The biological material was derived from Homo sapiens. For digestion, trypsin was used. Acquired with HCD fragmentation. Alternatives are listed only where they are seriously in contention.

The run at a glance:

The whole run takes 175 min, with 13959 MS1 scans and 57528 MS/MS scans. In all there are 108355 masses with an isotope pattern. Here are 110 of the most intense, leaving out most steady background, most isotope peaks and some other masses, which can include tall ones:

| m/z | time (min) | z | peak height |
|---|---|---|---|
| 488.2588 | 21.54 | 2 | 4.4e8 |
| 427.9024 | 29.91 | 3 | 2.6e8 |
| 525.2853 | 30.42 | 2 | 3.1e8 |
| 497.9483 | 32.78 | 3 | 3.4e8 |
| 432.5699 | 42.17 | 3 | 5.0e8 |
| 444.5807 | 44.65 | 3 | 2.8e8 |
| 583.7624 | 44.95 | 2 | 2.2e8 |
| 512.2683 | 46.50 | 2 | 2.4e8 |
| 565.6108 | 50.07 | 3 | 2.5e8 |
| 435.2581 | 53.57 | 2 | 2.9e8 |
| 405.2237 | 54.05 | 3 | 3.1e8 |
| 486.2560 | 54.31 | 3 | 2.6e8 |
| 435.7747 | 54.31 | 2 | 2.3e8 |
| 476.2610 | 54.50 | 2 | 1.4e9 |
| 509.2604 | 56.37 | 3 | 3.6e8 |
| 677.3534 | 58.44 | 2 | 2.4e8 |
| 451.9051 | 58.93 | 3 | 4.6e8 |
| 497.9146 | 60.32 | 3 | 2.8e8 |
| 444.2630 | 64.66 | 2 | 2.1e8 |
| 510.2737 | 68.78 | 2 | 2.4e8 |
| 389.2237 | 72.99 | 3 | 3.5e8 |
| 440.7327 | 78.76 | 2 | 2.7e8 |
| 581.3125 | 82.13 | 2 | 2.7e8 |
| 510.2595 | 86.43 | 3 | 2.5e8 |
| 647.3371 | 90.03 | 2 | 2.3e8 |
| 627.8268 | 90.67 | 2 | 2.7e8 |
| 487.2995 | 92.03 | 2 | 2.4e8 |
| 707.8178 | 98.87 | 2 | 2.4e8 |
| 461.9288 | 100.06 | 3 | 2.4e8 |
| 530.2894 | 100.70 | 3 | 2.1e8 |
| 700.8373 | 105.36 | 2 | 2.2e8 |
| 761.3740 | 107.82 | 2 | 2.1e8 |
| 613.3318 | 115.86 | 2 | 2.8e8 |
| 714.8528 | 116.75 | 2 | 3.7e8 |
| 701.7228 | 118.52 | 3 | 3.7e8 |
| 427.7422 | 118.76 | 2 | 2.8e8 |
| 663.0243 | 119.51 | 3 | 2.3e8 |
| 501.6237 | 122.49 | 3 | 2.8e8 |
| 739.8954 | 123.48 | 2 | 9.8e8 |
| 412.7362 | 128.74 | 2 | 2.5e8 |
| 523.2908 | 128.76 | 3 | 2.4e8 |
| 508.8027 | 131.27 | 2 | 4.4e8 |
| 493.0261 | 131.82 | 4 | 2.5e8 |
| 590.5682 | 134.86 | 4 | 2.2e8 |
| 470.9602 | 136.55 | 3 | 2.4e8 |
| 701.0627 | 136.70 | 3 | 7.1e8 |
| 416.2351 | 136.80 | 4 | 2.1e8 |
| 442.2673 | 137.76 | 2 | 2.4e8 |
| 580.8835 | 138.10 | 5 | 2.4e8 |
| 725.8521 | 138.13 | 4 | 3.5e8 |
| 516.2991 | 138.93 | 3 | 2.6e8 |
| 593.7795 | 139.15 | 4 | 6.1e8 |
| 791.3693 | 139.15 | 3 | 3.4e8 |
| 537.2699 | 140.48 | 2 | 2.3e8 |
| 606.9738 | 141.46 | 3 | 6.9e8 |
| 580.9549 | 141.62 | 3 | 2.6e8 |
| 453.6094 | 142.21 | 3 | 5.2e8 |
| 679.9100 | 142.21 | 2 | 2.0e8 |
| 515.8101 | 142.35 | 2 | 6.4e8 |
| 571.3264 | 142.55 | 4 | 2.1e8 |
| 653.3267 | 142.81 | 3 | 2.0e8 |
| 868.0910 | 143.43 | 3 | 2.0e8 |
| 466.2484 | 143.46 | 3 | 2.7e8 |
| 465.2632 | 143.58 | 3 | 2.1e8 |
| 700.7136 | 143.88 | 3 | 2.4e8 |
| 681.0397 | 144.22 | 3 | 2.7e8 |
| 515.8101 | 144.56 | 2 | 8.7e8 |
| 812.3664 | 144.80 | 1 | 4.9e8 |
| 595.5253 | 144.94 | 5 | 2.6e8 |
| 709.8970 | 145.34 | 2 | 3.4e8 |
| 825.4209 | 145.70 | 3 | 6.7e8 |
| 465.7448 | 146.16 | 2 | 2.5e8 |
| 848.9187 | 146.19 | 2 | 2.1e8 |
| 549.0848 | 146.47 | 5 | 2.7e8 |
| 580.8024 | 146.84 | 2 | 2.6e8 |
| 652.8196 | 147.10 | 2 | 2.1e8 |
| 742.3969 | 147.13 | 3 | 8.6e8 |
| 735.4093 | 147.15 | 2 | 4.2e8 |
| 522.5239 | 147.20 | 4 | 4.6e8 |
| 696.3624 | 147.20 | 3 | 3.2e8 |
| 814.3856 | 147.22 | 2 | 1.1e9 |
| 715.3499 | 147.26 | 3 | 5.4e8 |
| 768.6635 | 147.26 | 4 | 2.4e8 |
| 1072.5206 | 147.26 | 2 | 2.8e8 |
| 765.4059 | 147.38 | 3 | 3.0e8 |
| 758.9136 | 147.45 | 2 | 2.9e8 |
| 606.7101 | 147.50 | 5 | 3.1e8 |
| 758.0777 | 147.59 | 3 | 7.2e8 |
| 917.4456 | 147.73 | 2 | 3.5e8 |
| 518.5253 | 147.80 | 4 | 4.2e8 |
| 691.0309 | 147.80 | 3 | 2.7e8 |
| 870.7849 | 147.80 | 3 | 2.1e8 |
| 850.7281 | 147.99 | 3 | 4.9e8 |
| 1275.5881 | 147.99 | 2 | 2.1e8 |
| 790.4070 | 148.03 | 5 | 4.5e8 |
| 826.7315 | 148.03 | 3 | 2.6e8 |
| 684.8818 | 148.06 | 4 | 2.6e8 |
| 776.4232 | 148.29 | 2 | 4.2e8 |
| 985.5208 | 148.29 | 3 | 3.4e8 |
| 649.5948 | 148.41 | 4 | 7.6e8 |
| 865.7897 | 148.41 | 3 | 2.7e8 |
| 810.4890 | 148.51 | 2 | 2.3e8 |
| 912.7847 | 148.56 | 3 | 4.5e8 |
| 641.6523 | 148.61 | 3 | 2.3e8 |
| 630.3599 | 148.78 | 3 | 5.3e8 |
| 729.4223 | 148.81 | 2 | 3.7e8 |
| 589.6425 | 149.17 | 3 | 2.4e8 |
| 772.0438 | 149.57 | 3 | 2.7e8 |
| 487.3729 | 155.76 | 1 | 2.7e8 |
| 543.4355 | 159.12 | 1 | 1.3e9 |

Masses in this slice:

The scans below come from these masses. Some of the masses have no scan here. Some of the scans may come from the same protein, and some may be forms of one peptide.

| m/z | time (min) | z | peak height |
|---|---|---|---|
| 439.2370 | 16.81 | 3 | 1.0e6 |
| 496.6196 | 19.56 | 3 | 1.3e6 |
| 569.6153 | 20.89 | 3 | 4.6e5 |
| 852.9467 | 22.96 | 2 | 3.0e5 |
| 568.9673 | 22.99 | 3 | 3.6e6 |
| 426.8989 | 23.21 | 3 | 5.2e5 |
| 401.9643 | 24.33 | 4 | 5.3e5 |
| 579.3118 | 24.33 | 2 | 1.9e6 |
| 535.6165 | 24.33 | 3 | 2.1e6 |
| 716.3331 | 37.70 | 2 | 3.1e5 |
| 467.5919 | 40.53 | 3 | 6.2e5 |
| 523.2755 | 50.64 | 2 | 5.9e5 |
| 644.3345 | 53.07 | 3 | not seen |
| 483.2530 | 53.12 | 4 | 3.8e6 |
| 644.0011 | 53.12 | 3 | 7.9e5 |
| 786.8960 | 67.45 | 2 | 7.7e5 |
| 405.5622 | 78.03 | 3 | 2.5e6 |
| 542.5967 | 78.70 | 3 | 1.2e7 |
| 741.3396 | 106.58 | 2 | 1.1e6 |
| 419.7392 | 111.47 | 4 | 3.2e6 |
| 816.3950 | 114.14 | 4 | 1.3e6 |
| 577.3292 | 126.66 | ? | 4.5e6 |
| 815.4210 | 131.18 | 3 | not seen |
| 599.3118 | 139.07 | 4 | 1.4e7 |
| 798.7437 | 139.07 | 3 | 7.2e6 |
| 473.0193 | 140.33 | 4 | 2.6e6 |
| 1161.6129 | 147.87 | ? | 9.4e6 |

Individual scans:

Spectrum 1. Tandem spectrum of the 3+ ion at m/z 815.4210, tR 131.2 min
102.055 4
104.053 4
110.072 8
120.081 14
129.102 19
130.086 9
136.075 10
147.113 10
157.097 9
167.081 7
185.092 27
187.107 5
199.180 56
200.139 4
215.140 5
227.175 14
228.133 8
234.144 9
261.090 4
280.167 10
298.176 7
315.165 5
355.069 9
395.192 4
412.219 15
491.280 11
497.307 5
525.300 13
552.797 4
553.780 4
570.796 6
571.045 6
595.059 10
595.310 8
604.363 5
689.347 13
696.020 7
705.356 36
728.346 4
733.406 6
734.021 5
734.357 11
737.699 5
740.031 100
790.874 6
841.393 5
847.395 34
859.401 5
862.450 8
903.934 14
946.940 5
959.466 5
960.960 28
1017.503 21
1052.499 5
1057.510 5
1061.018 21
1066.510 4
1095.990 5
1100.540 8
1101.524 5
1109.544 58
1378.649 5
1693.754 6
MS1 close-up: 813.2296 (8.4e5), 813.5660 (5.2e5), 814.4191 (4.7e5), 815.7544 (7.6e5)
Matches:
  LIPSININSDSGENKEEIGSLSK (almost certain)
Peak labels: 102.055 [immonium E], 129.102 [y1-H2O], 130.086 [y1-NH3], 147.113 [y1], 157.097 [internal-PS-CO], 167.081 [internal-PS-H2O], 185.092 [internal-PS], 199.180 [a2], 200.139 [internal-IN-CO], 227.175 [b2], 228.133 [internal-IN], 234.144 [y2], 280.167 [internal-IPS-H2O], 298.176 [internal-IPS], 315.165 [internal-SIN], 412.219 [internal-PSIN], 491.280 [y5], 525.300 [internal-PSINI], 552.797 [y10^2+], 604.363 [y6], 689.347 [y13^2+], 733.406 [y7], 740.031 [y21^3+], 847.395 [y16^2+], 862.450 [y8], 903.934 [y17^2+], 960.960 [y18^2+], 1017.503 [y19^2+], 1052.499 [y20-NH3^2+], 1061.018 [y20^2+], 1100.540 [y21-H2O^2+], 1109.544 [y21^2+]

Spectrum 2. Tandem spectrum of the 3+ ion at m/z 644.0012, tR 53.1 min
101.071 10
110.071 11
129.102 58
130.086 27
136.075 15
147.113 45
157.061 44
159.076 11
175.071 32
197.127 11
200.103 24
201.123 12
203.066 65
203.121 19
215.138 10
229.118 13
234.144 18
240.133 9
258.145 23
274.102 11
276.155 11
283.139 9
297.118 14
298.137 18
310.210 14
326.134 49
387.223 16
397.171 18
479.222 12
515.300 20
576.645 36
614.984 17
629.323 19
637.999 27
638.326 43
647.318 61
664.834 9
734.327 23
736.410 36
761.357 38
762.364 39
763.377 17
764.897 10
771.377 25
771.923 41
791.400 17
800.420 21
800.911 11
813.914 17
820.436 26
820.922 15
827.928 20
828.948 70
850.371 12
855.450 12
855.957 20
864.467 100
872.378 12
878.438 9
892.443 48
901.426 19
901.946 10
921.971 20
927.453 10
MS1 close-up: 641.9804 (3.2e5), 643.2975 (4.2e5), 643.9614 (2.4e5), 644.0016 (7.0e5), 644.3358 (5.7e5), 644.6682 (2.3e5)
Matches:
  SDANASYLRAARAGHLEK (highly likely)
Peak labels: 110.071 [immonium H], 129.102 [y1-H2O], 130.086 [y1-NH3], 136.075 [immonium Y], 147.113 [y1], 159.076 [internal-AS], 175.071 [a2], 203.066 [b2], 258.145 [y2-H2O], 274.102 [b3], 276.155 [y2], 576.645 [y16^3+], 637.999 [prec-H2O^3+], 638.326 [prec-NH3^3+], 736.410 [y13^2+], 771.377 [b15^2+], 771.923 [y14^2+], 820.436 [y15-NH3^2+], 827.928 [b16^2+], 828.948 [y15^2+], 855.957 [y16-NH3^2+], 864.467 [y16^2+], 892.443 [b17^2+], 921.971 [y17^2+]

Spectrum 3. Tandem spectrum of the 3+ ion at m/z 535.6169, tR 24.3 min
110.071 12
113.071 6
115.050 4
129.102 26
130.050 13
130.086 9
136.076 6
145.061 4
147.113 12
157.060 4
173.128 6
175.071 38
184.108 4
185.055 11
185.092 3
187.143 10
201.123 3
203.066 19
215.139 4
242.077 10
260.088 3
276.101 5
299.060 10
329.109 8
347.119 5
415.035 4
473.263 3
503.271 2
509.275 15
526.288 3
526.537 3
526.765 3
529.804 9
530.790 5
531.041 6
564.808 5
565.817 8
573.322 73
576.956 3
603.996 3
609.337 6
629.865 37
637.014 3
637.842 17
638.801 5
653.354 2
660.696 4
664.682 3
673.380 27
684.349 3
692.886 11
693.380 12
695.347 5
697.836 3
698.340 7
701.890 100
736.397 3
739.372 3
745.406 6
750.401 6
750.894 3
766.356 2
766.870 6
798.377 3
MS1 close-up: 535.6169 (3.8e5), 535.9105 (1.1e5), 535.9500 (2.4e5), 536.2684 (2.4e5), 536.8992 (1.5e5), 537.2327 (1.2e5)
Matches:
  DSGSISLQETRRQK (almost certain)
Peak labels: 129.102 [y1-H2O], 130.086 [y1-NH3], 145.061 [internal-SG], 147.113 [y1], 173.128 [internal-SI-CO], 175.071 [a2], 185.055 [b2-H2O], 201.123 [internal-SI], 203.066 [b2], 242.077 [b3-H2O], 260.088 [b3], 329.109 [b4-H2O], 347.119 [b4], 473.263 [y7^2+], 529.804 [y8^2+], 564.808 [y9-NH3^2+], 573.322 [y9^2+], 629.865 [y10^2+], 673.380 [y11^2+], 692.886 [y12-H2O^2+], 693.380 [y12-NH3^2+], 701.890 [y12^2+], 736.397 [y13-H2O^2+], 745.406 [y13^2+]

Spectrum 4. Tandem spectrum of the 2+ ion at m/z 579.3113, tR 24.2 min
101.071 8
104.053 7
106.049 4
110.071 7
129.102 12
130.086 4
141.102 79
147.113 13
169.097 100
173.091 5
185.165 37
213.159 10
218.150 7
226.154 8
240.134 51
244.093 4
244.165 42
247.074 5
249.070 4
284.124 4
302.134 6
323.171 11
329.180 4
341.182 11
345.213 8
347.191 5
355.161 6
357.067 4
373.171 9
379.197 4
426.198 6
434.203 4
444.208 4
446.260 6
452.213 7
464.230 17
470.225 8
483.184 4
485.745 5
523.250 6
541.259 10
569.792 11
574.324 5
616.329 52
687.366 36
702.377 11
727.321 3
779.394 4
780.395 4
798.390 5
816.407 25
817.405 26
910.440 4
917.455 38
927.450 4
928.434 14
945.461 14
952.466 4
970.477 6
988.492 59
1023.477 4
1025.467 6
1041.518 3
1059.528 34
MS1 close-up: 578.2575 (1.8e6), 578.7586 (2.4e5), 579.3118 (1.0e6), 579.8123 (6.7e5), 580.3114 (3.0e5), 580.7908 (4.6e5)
Matches:
  LVQDGAQVEAK (almost certain)
Peak labels: 101.071 [immonium Q], 129.102 [y1-H2O], 130.086 [y1-NH3], 147.113 [y1], 185.165 [a2], 213.159 [b2], 218.150 [y2], 329.180 [y3-H2O], 347.191 [y3], 446.260 [y4], 464.230 [y9-H2O^2+], 574.324 [y5], 702.377 [y7], 817.405 [y8], 927.450 [y9-H2O], 928.434 [y9-NH3], 945.461 [y9]

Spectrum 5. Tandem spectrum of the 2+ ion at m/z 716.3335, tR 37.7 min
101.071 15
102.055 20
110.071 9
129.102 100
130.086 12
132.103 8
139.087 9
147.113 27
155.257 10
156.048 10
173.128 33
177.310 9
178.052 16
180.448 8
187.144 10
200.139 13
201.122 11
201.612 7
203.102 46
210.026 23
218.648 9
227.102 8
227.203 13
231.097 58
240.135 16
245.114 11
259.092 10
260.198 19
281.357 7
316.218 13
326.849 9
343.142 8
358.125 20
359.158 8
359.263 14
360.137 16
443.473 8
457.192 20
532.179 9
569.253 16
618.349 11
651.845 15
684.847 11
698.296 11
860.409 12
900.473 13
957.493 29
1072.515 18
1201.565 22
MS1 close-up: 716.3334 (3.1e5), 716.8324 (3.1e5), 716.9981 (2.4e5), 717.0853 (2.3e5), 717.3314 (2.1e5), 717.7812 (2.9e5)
Matches:
  TEEDGPANTEQKL (almost certain)
Peak labels: 101.071 [immonium Q], 102.055 [immonium E], 132.103 [y1], 203.102 [a2], 231.097 [b2], 260.198 [y2], 360.137 [b3], 532.179 [b5], 618.349 [y5], 900.473 [y8], 957.493 [y9], 1072.515 [y10], 1201.565 [y11]

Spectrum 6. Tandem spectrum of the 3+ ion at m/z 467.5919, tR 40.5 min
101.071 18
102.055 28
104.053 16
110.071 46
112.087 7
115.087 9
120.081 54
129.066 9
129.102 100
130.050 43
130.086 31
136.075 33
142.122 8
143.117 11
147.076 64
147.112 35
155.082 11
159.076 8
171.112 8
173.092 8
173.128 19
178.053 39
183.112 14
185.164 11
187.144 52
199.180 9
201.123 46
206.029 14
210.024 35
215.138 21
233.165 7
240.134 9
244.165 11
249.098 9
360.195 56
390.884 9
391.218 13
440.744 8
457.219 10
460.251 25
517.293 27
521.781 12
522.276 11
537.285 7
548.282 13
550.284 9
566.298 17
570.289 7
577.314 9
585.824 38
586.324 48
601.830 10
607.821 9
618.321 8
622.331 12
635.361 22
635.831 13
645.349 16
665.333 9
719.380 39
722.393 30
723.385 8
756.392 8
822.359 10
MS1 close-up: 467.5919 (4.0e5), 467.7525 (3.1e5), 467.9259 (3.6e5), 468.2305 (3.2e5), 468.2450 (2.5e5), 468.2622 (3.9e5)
Matches:
  [-17.0265]-QQKPTLSGQRFK (highly likely)
Peak labels: 101.071 [immonium Q], 112.087 [immonium R-NH3], 120.081 [immonium F], 129.102 [y1-H2O], 130.086 [y1-NH3], 147.112 [y1], 460.251 [y8-NH3^2+], 517.293 [y9^2+], 548.282 [b5-H2O], 566.298 [b5], 635.361 [y5], 722.393 [y6]

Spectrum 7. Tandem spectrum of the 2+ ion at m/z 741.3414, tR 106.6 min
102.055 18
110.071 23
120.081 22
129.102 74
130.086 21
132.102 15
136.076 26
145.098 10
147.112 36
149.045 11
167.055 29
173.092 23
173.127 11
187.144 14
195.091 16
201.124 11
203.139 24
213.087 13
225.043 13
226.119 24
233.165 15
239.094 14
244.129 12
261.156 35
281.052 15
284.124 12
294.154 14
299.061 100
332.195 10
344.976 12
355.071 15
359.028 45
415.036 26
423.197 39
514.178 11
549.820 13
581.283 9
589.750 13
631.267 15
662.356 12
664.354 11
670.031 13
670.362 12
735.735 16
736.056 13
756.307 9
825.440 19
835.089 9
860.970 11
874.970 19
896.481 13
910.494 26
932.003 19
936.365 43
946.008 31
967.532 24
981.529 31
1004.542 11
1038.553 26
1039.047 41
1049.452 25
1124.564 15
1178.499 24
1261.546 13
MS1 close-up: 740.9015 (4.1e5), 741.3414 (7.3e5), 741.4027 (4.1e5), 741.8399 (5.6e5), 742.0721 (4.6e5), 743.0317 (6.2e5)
Matches:
  GHVEPGEDDLETAL (almost certain)
Peak labels: 102.055 [immonium E], 110.071 [immonium H], 132.102 [y1], 195.091 [b2], 203.139 [y2], 294.154 [b3], 423.197 [b4], 589.750 [b11^2+], 631.267 [b12-H2O^2+], 936.365 [b9], 1049.452 [b10], 1178.499 [b11], 1261.546 [b12-H2O]

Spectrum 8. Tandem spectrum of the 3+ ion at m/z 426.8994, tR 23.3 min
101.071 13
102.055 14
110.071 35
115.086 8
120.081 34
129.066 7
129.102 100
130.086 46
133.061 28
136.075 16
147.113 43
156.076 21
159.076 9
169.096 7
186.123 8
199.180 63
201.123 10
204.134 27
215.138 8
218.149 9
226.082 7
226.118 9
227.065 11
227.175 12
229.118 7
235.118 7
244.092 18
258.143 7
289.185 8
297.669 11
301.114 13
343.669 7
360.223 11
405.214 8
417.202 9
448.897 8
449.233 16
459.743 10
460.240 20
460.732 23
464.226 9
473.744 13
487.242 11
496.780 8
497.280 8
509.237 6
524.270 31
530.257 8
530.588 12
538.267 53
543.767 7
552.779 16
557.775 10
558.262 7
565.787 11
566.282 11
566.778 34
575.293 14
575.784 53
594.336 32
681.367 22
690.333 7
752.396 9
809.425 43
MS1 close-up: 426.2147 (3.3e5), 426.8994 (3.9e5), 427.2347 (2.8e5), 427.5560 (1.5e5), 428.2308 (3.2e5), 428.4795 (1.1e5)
Matches:
  LLDQGASPHAAAK (almost certain)
Peak labels: 101.071 [immonium Q], 110.071 [immonium H], 129.102 [y1-H2O], 130.086 [y1-NH3], 147.113 [y1], 199.180 [a2], 201.123 [y2-NH3], 218.149 [y2], 227.175 [b2], 289.185 [y3], 297.669 [y6^2+], 301.114 [internal-DQG], 360.223 [y4], 405.214 [y9^2+], 460.240 [b9^2+], 460.732 [y10-NH3^2+], 487.242 [b10-NH3^2+], 497.280 [y5], 557.775 [b12-H2O^2+], 594.336 [y6], 681.367 [y7], 752.396 [y8], 809.425 [y9]

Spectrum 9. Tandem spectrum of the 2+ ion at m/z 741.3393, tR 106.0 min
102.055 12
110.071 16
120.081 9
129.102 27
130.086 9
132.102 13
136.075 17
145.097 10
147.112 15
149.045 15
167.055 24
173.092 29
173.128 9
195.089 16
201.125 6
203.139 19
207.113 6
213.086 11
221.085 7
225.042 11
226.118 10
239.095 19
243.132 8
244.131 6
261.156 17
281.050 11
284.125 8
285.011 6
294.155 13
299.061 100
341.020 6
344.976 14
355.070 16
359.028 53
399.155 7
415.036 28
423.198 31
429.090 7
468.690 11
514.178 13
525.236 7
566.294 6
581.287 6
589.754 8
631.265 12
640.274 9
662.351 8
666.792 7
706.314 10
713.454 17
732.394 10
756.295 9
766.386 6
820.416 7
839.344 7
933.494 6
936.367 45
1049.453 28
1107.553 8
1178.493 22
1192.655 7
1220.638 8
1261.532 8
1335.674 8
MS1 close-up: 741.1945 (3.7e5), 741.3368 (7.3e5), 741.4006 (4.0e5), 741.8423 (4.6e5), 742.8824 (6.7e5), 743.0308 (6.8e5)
The same precursor as scan 7. Shared peaks include that scan's b3, b4, b9, b10, b11, b11^2+, y1 and y2.
Matches:
  GHVEPGEDDLETAL (almost certain)
Peak labels: 102.055 [immonium E], 110.071 [immonium H], 132.102 [y1], 195.089 [b2], 203.139 [y2], 284.125 [internal-EPG], 294.155 [b3], 423.198 [b4], 468.690 [b9^2+], 514.178 [internal-PGEDD], 525.236 [b10^2+], 589.754 [b11^2+], 631.265 [b12-H2O^2+], 640.274 [b12^2+], 666.792 [b13-H2O^2+], 706.314 [b7], 936.367 [b9], 1049.453 [b10], 1178.493 [b11], 1261.532 [b12-H2O]

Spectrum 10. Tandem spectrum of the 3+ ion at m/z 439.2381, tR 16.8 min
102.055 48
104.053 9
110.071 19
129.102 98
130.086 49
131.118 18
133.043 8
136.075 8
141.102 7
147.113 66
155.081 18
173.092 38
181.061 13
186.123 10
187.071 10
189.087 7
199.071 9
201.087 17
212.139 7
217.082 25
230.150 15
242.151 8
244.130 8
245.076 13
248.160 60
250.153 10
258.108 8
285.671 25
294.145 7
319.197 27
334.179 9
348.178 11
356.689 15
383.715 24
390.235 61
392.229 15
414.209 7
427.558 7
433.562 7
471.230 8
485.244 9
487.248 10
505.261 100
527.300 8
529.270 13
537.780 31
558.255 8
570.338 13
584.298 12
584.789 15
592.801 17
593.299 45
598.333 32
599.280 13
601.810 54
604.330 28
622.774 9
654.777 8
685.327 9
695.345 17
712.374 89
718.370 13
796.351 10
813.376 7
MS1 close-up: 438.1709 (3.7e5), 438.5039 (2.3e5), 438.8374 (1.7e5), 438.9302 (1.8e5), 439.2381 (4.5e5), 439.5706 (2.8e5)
Matches:
  LQREANVDAATK (almost certain)
Peak labels: 102.055 [immonium E], 129.102 [y1-H2O], 130.086 [y1-NH3], 147.113 [y1], 155.081 [internal-AT-H2O], 173.092 [internal-AT], 187.071 [internal-DA], 201.087 [internal-EA], 230.150 [y2-H2O], 242.151 [b2], 244.130 [y5-H2O^2+], 248.160 [y2], 258.108 [internal-DAA], 319.197 [y3], 348.178 [b6-NH3^2+], 356.689 [b6^2+], 390.235 [y4], 414.209 [internal-QRE], 433.562 [prec-NH3^3+], 471.230 [internal-REAN], 485.244 [internal-QREA], 487.248 [y5-H2O], 505.261 [y5], 529.270 [y10-NH3^2+], 537.780 [y10^2+], 570.338 [a5], 592.801 [y11-H2O^2+], 593.299 [y11-NH3^2+], 598.333 [b5], 601.810 [y11^2+], 604.330 [y6], 695.345 [b6-NH3], 712.374 [b6], 718.370 [y7]

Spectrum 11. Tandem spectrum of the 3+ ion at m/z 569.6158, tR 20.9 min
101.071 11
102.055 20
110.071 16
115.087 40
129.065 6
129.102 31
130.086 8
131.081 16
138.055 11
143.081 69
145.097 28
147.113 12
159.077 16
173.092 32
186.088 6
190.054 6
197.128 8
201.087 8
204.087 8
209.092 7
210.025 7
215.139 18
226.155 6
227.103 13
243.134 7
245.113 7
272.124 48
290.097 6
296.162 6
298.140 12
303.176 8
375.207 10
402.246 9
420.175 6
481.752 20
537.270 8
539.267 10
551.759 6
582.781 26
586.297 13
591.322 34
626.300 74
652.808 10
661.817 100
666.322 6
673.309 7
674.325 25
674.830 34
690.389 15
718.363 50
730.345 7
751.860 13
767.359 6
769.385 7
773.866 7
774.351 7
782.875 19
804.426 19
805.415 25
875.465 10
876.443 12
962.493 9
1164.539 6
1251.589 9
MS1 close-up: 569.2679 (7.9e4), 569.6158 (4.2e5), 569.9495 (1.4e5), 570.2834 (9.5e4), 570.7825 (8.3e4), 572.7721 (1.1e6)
Matches:
  AAEIASSDSANVSSRGGK (almost certain)
Peak labels: 102.055 [immonium E], 115.087 [a2], 129.102 [y1-H2O], 130.086 [y1-NH3], 131.081 [y3^2+], 143.081 [b2], 147.113 [y1], 159.077 [internal-AS], 173.092 [internal-AE-CO], 186.088 [internal-AN], 201.087 [internal-AE], 215.139 [internal-EI-CO], 243.134 [internal-EI], 272.124 [b3], 290.097 [internal-SSD], 296.162 [y6^2+], 481.752 [y10^2+], 539.267 [y11^2+], 582.781 [y12^2+], 591.322 [y6], 626.300 [y13^2+], 652.808 [y14-H2O^2+], 661.817 [y14^2+], 690.389 [y7], 718.363 [y15^2+], 773.866 [y16-H2O^2+], 782.875 [y16^2+], 804.426 [y8], 875.465 [y9], 962.493 [y10], 1164.539 [y12], 1251.589 [y13]

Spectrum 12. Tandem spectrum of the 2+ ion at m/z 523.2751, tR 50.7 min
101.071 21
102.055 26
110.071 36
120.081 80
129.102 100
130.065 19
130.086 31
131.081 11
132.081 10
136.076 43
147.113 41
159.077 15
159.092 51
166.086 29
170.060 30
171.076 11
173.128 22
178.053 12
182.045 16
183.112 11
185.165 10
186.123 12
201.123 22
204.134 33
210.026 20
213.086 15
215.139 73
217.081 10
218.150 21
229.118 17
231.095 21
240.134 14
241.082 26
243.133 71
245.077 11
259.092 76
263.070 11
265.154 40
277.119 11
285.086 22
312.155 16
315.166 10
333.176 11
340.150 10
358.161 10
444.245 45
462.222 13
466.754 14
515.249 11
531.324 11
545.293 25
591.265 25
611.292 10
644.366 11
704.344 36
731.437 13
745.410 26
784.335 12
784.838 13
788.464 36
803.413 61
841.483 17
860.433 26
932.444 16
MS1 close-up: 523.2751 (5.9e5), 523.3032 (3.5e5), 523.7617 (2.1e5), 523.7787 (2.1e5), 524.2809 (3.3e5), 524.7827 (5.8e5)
Matches:
  LEVIEEEGK (almost certain)
Peak labels: 102.055 [immonium E], 129.102 [y1-H2O], 130.086 [y1-NH3], 147.113 [y1], 186.123 [y2-H2O], 204.134 [y2], 215.139 [a2], 243.133 [b2], 315.166 [y3-H2O], 333.176 [y3], 462.222 [y4], 591.265 [y5], 704.344 [y6], 803.413 [y7]

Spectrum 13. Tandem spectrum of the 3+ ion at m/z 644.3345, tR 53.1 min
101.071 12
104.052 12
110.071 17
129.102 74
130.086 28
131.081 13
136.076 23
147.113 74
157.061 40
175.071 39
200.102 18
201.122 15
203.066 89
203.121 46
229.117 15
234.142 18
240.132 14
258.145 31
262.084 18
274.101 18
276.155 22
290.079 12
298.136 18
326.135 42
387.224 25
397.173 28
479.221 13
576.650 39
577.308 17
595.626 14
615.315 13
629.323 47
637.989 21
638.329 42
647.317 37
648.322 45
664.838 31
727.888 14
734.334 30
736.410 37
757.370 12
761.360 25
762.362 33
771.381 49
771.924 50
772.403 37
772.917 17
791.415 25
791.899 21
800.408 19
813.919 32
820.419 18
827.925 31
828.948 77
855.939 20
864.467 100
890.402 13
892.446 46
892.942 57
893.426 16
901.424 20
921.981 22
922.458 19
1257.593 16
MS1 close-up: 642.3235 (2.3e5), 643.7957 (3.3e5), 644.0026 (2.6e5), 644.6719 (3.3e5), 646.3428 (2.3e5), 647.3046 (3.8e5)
Matches:
  SDANASYLRAARAGHLEK at M+1 (highly likely)
Peak labels: 110.071 [immonium H], 129.102 [y1-H2O], 130.086 [y1-NH3], 136.076 [immonium Y], 147.113 [y1], 175.071 [a2], 203.066 [b2], 258.145 [y2-H2O], 274.101 [b3], 276.155 [y2], 576.650 [y16^3+], 638.329 [prec-NH3^3+], 736.410 [y13^2+], 771.381 [b15^2+], 771.924 [y14^2+], 827.925 [b16^2+], 828.948 [y15^2+], 864.467 [y16^2+], 892.446 [b17^2+], 892.942 [b17^2+ 13C], 921.981 [y17^2+]

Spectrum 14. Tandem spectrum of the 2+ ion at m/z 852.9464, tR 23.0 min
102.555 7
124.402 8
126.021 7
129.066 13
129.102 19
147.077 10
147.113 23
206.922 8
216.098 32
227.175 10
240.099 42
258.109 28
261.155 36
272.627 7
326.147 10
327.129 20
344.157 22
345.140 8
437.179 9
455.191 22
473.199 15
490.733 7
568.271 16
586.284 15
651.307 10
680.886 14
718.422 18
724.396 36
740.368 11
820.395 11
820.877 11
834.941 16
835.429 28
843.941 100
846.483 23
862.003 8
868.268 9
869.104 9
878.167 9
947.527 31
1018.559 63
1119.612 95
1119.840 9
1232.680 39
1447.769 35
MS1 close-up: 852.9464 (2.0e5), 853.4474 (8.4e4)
Matches:
  EQSQLTATQTRTVNK (almost certain)
Peak labels: 129.102 [y1-H2O], 147.113 [y1], 216.098 [internal-QS], 240.099 [b2-H2O], 258.109 [b2], 261.155 [y2], 326.147 [internal-QSQ-H2O], 327.129 [b3-H2O], 344.157 [internal-QSQ], 345.140 [b3], 455.191 [b4-H2O], 473.199 [b4], 568.271 [b5-H2O], 586.284 [b5], 680.886 [y12^2+], 718.422 [y6], 724.396 [y13^2+], 843.941 [prec-H2O^2+], 846.483 [y7], 947.527 [y8], 1018.559 [y9], 1119.612 [y10]

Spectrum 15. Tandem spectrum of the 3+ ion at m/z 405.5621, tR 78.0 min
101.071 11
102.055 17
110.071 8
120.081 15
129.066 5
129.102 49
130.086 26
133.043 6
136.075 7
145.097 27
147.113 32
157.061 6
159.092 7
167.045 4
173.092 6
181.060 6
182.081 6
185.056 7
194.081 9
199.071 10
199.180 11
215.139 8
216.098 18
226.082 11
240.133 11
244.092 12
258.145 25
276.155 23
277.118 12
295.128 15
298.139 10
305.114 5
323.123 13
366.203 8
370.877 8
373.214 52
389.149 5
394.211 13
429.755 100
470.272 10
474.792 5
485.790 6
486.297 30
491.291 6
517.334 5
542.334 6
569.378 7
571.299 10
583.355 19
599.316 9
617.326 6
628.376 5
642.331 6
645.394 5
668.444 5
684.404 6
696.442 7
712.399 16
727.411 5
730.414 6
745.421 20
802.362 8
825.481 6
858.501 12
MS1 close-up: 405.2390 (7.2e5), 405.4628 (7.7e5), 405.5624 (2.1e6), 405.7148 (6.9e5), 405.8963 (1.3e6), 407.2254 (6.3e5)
Matches:
  NEIIARLEEK (almost certain)
Peak labels: 102.055 [immonium E], 129.102 [y1-H2O], 130.086 [y1-NH3], 147.113 [y1], 216.098 [a2], 226.082 [b2-H2O], 244.092 [b2], 258.145 [y2-H2O], 276.155 [y2], 373.214 [y6^2+], 429.755 [y7^2+], 470.272 [internal-ARLE], 486.297 [y8^2+], 727.411 [y6-H2O], 745.421 [y6], 858.501 [y7]

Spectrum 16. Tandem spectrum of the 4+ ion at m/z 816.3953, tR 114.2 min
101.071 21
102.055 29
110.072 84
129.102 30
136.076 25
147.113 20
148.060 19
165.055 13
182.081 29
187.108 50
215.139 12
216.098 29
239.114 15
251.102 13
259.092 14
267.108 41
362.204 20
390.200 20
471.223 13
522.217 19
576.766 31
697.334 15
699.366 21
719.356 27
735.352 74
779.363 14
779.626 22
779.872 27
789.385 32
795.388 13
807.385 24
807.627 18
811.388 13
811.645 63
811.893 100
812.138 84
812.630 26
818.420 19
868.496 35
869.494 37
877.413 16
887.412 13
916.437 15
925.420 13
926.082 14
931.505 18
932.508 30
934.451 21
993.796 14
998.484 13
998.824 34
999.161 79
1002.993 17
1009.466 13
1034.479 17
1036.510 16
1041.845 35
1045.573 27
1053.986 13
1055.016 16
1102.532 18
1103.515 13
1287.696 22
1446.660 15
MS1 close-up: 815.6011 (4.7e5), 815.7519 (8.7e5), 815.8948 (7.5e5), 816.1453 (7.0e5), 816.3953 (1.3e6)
Matches:
  HENQMRDLQLQC[+57.0215]EANVRELHQLQNEK at M+2 (highly likely)
Peak labels: 101.071 [immonium Q], 102.055 [immonium E], 110.072 [immonium H], 129.102 [y1-H2O], 147.113 [y1], 239.114 [a2], 267.108 [b2], 390.200 [y3], 576.766 [b9^2+], 697.334 [b11^2+], 811.388 [prec-H2O^4+], 811.645 [prec-NH3^4+], 811.893 [prec-NH3^4+ 13C], 812.138 [prec-NH3^4+ 13C2], 877.413 [b21^3+], 925.420 [b15-H2O^2+], 934.451 [y15^2+], 998.484 [y16^2+], 998.824 [y24^3+], 999.161 [y24^3+ 13C], 1041.845 [y25^3+], 1055.016 [y17^2+]

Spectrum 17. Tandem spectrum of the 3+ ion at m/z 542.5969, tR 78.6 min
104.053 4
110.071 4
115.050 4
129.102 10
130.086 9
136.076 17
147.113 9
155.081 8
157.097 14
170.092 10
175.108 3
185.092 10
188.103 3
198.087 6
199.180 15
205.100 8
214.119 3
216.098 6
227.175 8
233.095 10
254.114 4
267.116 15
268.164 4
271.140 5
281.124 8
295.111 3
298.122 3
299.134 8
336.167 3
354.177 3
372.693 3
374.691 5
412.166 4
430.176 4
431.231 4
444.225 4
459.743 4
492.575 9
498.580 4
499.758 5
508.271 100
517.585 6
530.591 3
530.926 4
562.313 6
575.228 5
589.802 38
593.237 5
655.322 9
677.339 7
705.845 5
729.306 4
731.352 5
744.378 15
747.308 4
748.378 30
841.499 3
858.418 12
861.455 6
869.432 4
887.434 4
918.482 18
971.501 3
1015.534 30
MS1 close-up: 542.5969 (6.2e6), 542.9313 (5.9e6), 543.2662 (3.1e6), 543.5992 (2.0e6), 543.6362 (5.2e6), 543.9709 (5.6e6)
Matches: no peptide assigned

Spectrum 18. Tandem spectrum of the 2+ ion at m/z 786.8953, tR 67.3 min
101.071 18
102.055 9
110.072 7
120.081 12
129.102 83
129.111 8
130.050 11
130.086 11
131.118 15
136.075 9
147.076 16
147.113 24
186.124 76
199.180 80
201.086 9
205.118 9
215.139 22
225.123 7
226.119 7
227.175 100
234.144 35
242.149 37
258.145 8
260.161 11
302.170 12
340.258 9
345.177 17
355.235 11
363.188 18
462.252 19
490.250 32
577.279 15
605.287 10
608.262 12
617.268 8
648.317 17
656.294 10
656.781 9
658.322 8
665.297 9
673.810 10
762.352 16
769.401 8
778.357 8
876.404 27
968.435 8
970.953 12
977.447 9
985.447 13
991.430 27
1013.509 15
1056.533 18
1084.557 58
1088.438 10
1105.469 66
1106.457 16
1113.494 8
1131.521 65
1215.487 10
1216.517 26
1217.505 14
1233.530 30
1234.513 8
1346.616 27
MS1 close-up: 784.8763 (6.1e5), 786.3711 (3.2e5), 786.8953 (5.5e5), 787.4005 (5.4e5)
Matches:
  LLLQNDNNADVESK (almost certain)
Peak labels: 101.071 [immonium Q], 102.055 [immonium E], 129.102 [y1-H2O], 130.086 [y1-NH3], 147.113 [y1], 199.180 [a2], 227.175 [b2], 234.144 [y2], 242.149 [internal-LQ], 340.258 [b3], 345.177 [y3-H2O], 355.235 [internal-LLQ], 363.188 [y3], 462.252 [y4], 577.279 [y5], 608.262 [y11-H2O^2+], 617.268 [y11^2+], 648.317 [y6], 665.297 [y12-NH3^2+], 673.810 [y12^2+], 762.352 [y7], 876.404 [y8], 991.430 [y9], 1088.438 [y10-NH3], 1105.469 [y10], 1216.517 [y11-NH3], 1233.530 [y11], 1346.616 [y12]

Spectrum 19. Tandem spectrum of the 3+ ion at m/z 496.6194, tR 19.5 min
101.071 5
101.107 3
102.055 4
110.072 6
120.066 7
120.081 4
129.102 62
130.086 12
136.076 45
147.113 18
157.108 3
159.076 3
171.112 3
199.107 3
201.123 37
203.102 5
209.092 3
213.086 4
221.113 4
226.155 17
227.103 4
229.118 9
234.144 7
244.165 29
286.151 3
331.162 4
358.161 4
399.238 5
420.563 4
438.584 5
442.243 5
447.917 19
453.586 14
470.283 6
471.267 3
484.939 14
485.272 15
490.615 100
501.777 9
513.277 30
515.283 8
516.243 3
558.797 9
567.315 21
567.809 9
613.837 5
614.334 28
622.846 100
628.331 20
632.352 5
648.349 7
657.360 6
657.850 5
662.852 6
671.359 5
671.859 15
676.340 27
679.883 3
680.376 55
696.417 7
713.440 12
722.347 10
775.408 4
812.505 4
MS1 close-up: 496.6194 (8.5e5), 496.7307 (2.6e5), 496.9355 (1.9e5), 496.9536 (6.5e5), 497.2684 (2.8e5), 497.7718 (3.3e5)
Matches:
  RELNYVARNKPK (almost certain)
Peak labels: 101.107 [immonium K], 102.055 [immonium E], 129.102 [y1-H2O], 130.086 [y1-NH3], 136.076 [immonium Y], 147.113 [y1], 171.112 [internal-VA], 226.155 [y2-H2O], 244.165 [y2], 286.151 [b2], 399.238 [b3], 470.283 [internal-ARNK], 490.615 [prec-H2O^3+], 501.777 [b8^2+], 513.277 [b4], 558.797 [b9^2+], 613.837 [b10-H2O^2+], 614.334 [b10-NH3^2+], 622.846 [b10^2+], 648.349 [a5], 662.852 [b11-NH3^2+], 676.340 [b5], 696.417 [y6-NH3], 713.440 [y6], 775.408 [b6], 812.505 [y7]

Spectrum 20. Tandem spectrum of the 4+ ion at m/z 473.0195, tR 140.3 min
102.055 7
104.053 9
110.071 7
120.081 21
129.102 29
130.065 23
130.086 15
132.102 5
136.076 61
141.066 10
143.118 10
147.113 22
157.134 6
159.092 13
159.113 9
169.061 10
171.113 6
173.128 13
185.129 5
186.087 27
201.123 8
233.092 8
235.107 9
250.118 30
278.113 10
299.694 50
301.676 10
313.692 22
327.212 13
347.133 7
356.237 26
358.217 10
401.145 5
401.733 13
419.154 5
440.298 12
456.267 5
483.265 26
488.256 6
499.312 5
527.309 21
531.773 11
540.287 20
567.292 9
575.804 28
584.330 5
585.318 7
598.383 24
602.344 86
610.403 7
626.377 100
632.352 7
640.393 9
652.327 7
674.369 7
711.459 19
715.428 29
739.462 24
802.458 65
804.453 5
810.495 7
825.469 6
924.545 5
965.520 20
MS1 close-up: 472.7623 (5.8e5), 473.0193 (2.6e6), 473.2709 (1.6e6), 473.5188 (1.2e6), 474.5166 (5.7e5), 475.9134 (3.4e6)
Matches:
  VARLWIANYSLPRAMK (almost certain)
Peak labels: 104.053 [immonium M], 129.102 [y1-H2O], 130.086 [y1-NH3], 136.076 [immonium Y], 143.118 [a2], 147.113 [y1], 157.134 [internal-IA-CO], 159.092 [immonium W], 171.113 [b2], 173.128 [internal-SL-CO], 185.129 [internal-IA], 186.087 [internal-AN], 201.123 [internal-SL], 250.118 [internal-NY-CO], 278.113 [internal-NY], 301.676 [y5^2+], 313.692 [b5^2+], 327.212 [b3], 358.217 [y6^2+], 401.733 [y7^2+], 440.298 [b4], 483.265 [y8^2+], 527.309 [internal-ARLW], 531.773 [y9-NH3^2+], 540.287 [y9^2+], 567.292 [y10-NH3^2+], 575.804 [y10^2+], 585.318 [y5-NH3], 598.383 [a5], 602.344 [y5], 626.377 [b5], 632.352 [y11^2+], 715.428 [y6], 739.462 [b6], 802.458 [y7], 810.495 [b7], 924.545 [b8], 965.520 [y8]

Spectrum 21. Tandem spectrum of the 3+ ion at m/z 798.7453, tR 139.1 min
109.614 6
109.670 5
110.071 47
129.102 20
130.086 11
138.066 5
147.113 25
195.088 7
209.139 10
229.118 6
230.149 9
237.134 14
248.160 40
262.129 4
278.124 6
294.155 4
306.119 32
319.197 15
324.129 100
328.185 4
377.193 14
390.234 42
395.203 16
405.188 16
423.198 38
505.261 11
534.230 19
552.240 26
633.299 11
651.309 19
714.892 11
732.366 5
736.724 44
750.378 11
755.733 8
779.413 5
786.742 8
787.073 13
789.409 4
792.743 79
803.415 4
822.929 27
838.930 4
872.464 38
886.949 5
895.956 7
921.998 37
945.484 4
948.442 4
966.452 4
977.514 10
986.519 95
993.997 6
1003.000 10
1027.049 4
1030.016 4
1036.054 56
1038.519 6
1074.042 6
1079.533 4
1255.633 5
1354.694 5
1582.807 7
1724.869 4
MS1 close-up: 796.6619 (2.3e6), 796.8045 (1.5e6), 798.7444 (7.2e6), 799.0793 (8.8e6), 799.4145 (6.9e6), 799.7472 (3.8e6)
Relative to scan 10, this peptide measures about 1078.52 Da heavier. Recurring here: that scan's y1, y2, y3, y4 and y5. Shifted by that mass, divided by the ion's charge: scan 10's b6^2+ to 895.956 (b16^2+ here).
Matches:
  EGHVEVVSELLQREANVDAATK (almost certain)
Peak labels: 110.071 [immonium H], 129.102 [y1-H2O], 130.086 [y1-NH3], 147.113 [y1], 195.088 [internal-GH], 209.139 [internal-HV-CO], 229.118 [internal-VE], 230.149 [y2-H2O], 237.134 [internal-HV], 248.160 [y2], 294.155 [y6-NH3^2+], 306.119 [b3-H2O], 319.197 [y3], 324.129 [b3], 328.185 [internal-VEV], 390.234 [y4], 395.203 [a4], 405.188 [b4-H2O], 423.198 [b4], 505.261 [y5], 534.230 [b5-H2O], 552.240 [b5], 633.299 [b6-H2O], 651.309 [b6], 714.892 [y13^2+], 732.366 [b7-H2O], 736.724 [y20^3+], 750.378 [b7], 755.733 [y21^3+], 779.413 [y14^2+], 789.409 [y8], 792.743 [prec-H2O^3+], 803.415 [b14^2+], 822.929 [y15^2+], 838.930 [b15^2+], 872.464 [y16^2+], 886.949 [b16-H2O^2+], 895.956 [b16^2+], 921.998 [y17^2+], 945.484 [b17^2+], 948.442 [b9-H2O], 966.452 [b9], 977.514 [y18-H2O^2+], 986.519 [y18^2+], 993.997 [b18-H2O^2+], 1003.000 [b18^2+], 1027.049 [y19-H2O^2+], 1036.054 [y19^2+], 1038.519 [b19^2+], 1074.042 [b20^2+], 1079.533 [b10]

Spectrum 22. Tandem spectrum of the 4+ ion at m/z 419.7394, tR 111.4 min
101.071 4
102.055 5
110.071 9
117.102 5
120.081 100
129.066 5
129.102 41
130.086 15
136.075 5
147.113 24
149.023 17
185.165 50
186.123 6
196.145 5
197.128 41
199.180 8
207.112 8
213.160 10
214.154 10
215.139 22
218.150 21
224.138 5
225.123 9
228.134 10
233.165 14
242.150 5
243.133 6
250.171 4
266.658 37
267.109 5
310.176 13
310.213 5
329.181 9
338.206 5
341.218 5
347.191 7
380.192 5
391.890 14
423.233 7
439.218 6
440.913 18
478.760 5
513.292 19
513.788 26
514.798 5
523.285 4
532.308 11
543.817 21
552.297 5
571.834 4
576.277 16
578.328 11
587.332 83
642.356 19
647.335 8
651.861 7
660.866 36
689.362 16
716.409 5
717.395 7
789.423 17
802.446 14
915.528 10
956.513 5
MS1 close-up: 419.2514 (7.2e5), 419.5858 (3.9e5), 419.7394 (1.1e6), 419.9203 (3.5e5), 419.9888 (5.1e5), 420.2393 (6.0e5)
Matches:
  ELIFSARVLDGKEAK (almost certain)
Peak labels: 102.055 [a1], 120.081 [immonium F], 129.102 [y1-H2O], 130.086 [y1-NH3], 147.113 [y1], 186.123 [internal-GK], 215.139 [a2], 218.150 [y2], 225.123 [b2-H2O], 243.133 [b2], 266.658 [y5^2+], 329.181 [y3-H2O], 338.206 [b3-H2O], 347.191 [y3], 391.890 [y11^3+], 440.913 [y12^3+], 532.308 [y5], 543.817 [y10^2+], 578.328 [y11-H2O^2+], 587.332 [y11^2+], 647.335 [y6], 651.861 [y12-H2O^2+], 660.866 [y12^2+]
Likely interfering peptide: LVQLILHEYK (3+, m/z 419.25): 213.160 [b2], 310.176 [y2], 341.218 [b3], 439.218 [y3], 576.277 [y4], 689.362 [y5], 802.446 [y6], 915.528 [y7]

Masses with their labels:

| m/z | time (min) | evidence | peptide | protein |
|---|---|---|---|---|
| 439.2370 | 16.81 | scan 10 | LQREANVDAATK | ANK3 |
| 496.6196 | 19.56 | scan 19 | RELNYVARNKPK | NUDT2 |
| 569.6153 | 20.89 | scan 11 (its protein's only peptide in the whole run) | AAEIASSDSANVSSRGGK | PIK3CB (rests on one peptide) |
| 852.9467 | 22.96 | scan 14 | EQSQLTATQTRTVNK | PRPF8 |
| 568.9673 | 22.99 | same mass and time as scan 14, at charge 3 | EQSQLTATQTRTVNK | PRPF8 |
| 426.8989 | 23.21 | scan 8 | LLDQGASPHAAAK | ANK3 |
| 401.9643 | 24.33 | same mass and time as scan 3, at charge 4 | DSGSISLQETRRQK | SLK |
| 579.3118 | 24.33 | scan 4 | LVQDGAQVEAK | ANK3 |
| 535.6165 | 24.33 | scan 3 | DSGSISLQETRRQK | SLK |
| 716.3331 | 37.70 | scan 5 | TEEDGPANTEQKL | ZSCAN18 |
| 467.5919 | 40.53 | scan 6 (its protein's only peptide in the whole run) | [-17.0265]-QQKPTLSGQRFK | BZW1 (rests on one peptide) |
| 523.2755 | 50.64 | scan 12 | LEVIEEEGK | ANK3 |
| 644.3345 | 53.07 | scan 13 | SDANASYLRAARAGHLEK at M+1 | ANK3 |
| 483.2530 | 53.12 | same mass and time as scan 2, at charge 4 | SDANASYLRAARAGHLEK | ANK3 |
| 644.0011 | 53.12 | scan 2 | SDANASYLRAARAGHLEK | ANK3 |
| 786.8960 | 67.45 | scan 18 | LLLQNDNNADVESK | ANK3 |
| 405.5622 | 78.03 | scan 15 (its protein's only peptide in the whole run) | NEIIARLEEK | RUFY2 (rests on one peptide) |
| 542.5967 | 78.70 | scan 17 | no label | - |
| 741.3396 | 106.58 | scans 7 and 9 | GHVEPGEDDLETAL | NUDT2 |
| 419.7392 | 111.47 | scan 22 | ELIFSARVLDGKEAK | AUH |
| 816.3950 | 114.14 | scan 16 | HENQMRDLQLQC[+57.0215]EANVRELHQLQNEK at M+2 | SLK |
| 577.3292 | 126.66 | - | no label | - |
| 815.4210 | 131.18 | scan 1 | LIPSININSDSGENKEEIGSLSK | SLK |
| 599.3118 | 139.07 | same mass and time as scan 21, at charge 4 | EGHVEVVSELLQREANVDAATK | ANK3 |
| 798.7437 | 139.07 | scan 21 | EGHVEVVSELLQREANVDAATK | ANK3 |
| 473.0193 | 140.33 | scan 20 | VARLWIANYSLPRAMK | PRPF4 |
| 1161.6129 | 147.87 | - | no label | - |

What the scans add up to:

- Scans 1, 3 and 16: 3 peptides of STE20-like serine/threonine-protein kinase (SLK, Q9H2G2). These scans cover residues 709-731, 776-789 and 1127-1152 of its 1235 residues.
- Scans 2, 4, 8, 10, 12, 13, 18 and 21: 7 peptides of Ankyrin-3 (ANK3, Q12955). These scans cover residues 39-56, 84-105, 220-233, 485-495, 617-629 and 3464-3472 of its 4377 residues.
- Scans 7, 9 and 19: 2 peptides of Bis(5'-nucleosyl)-tetraphosphatase [asymmetrical] (NUDT2, P50583). These scans cover residues 43-56 and 78-89 of its 147 residues.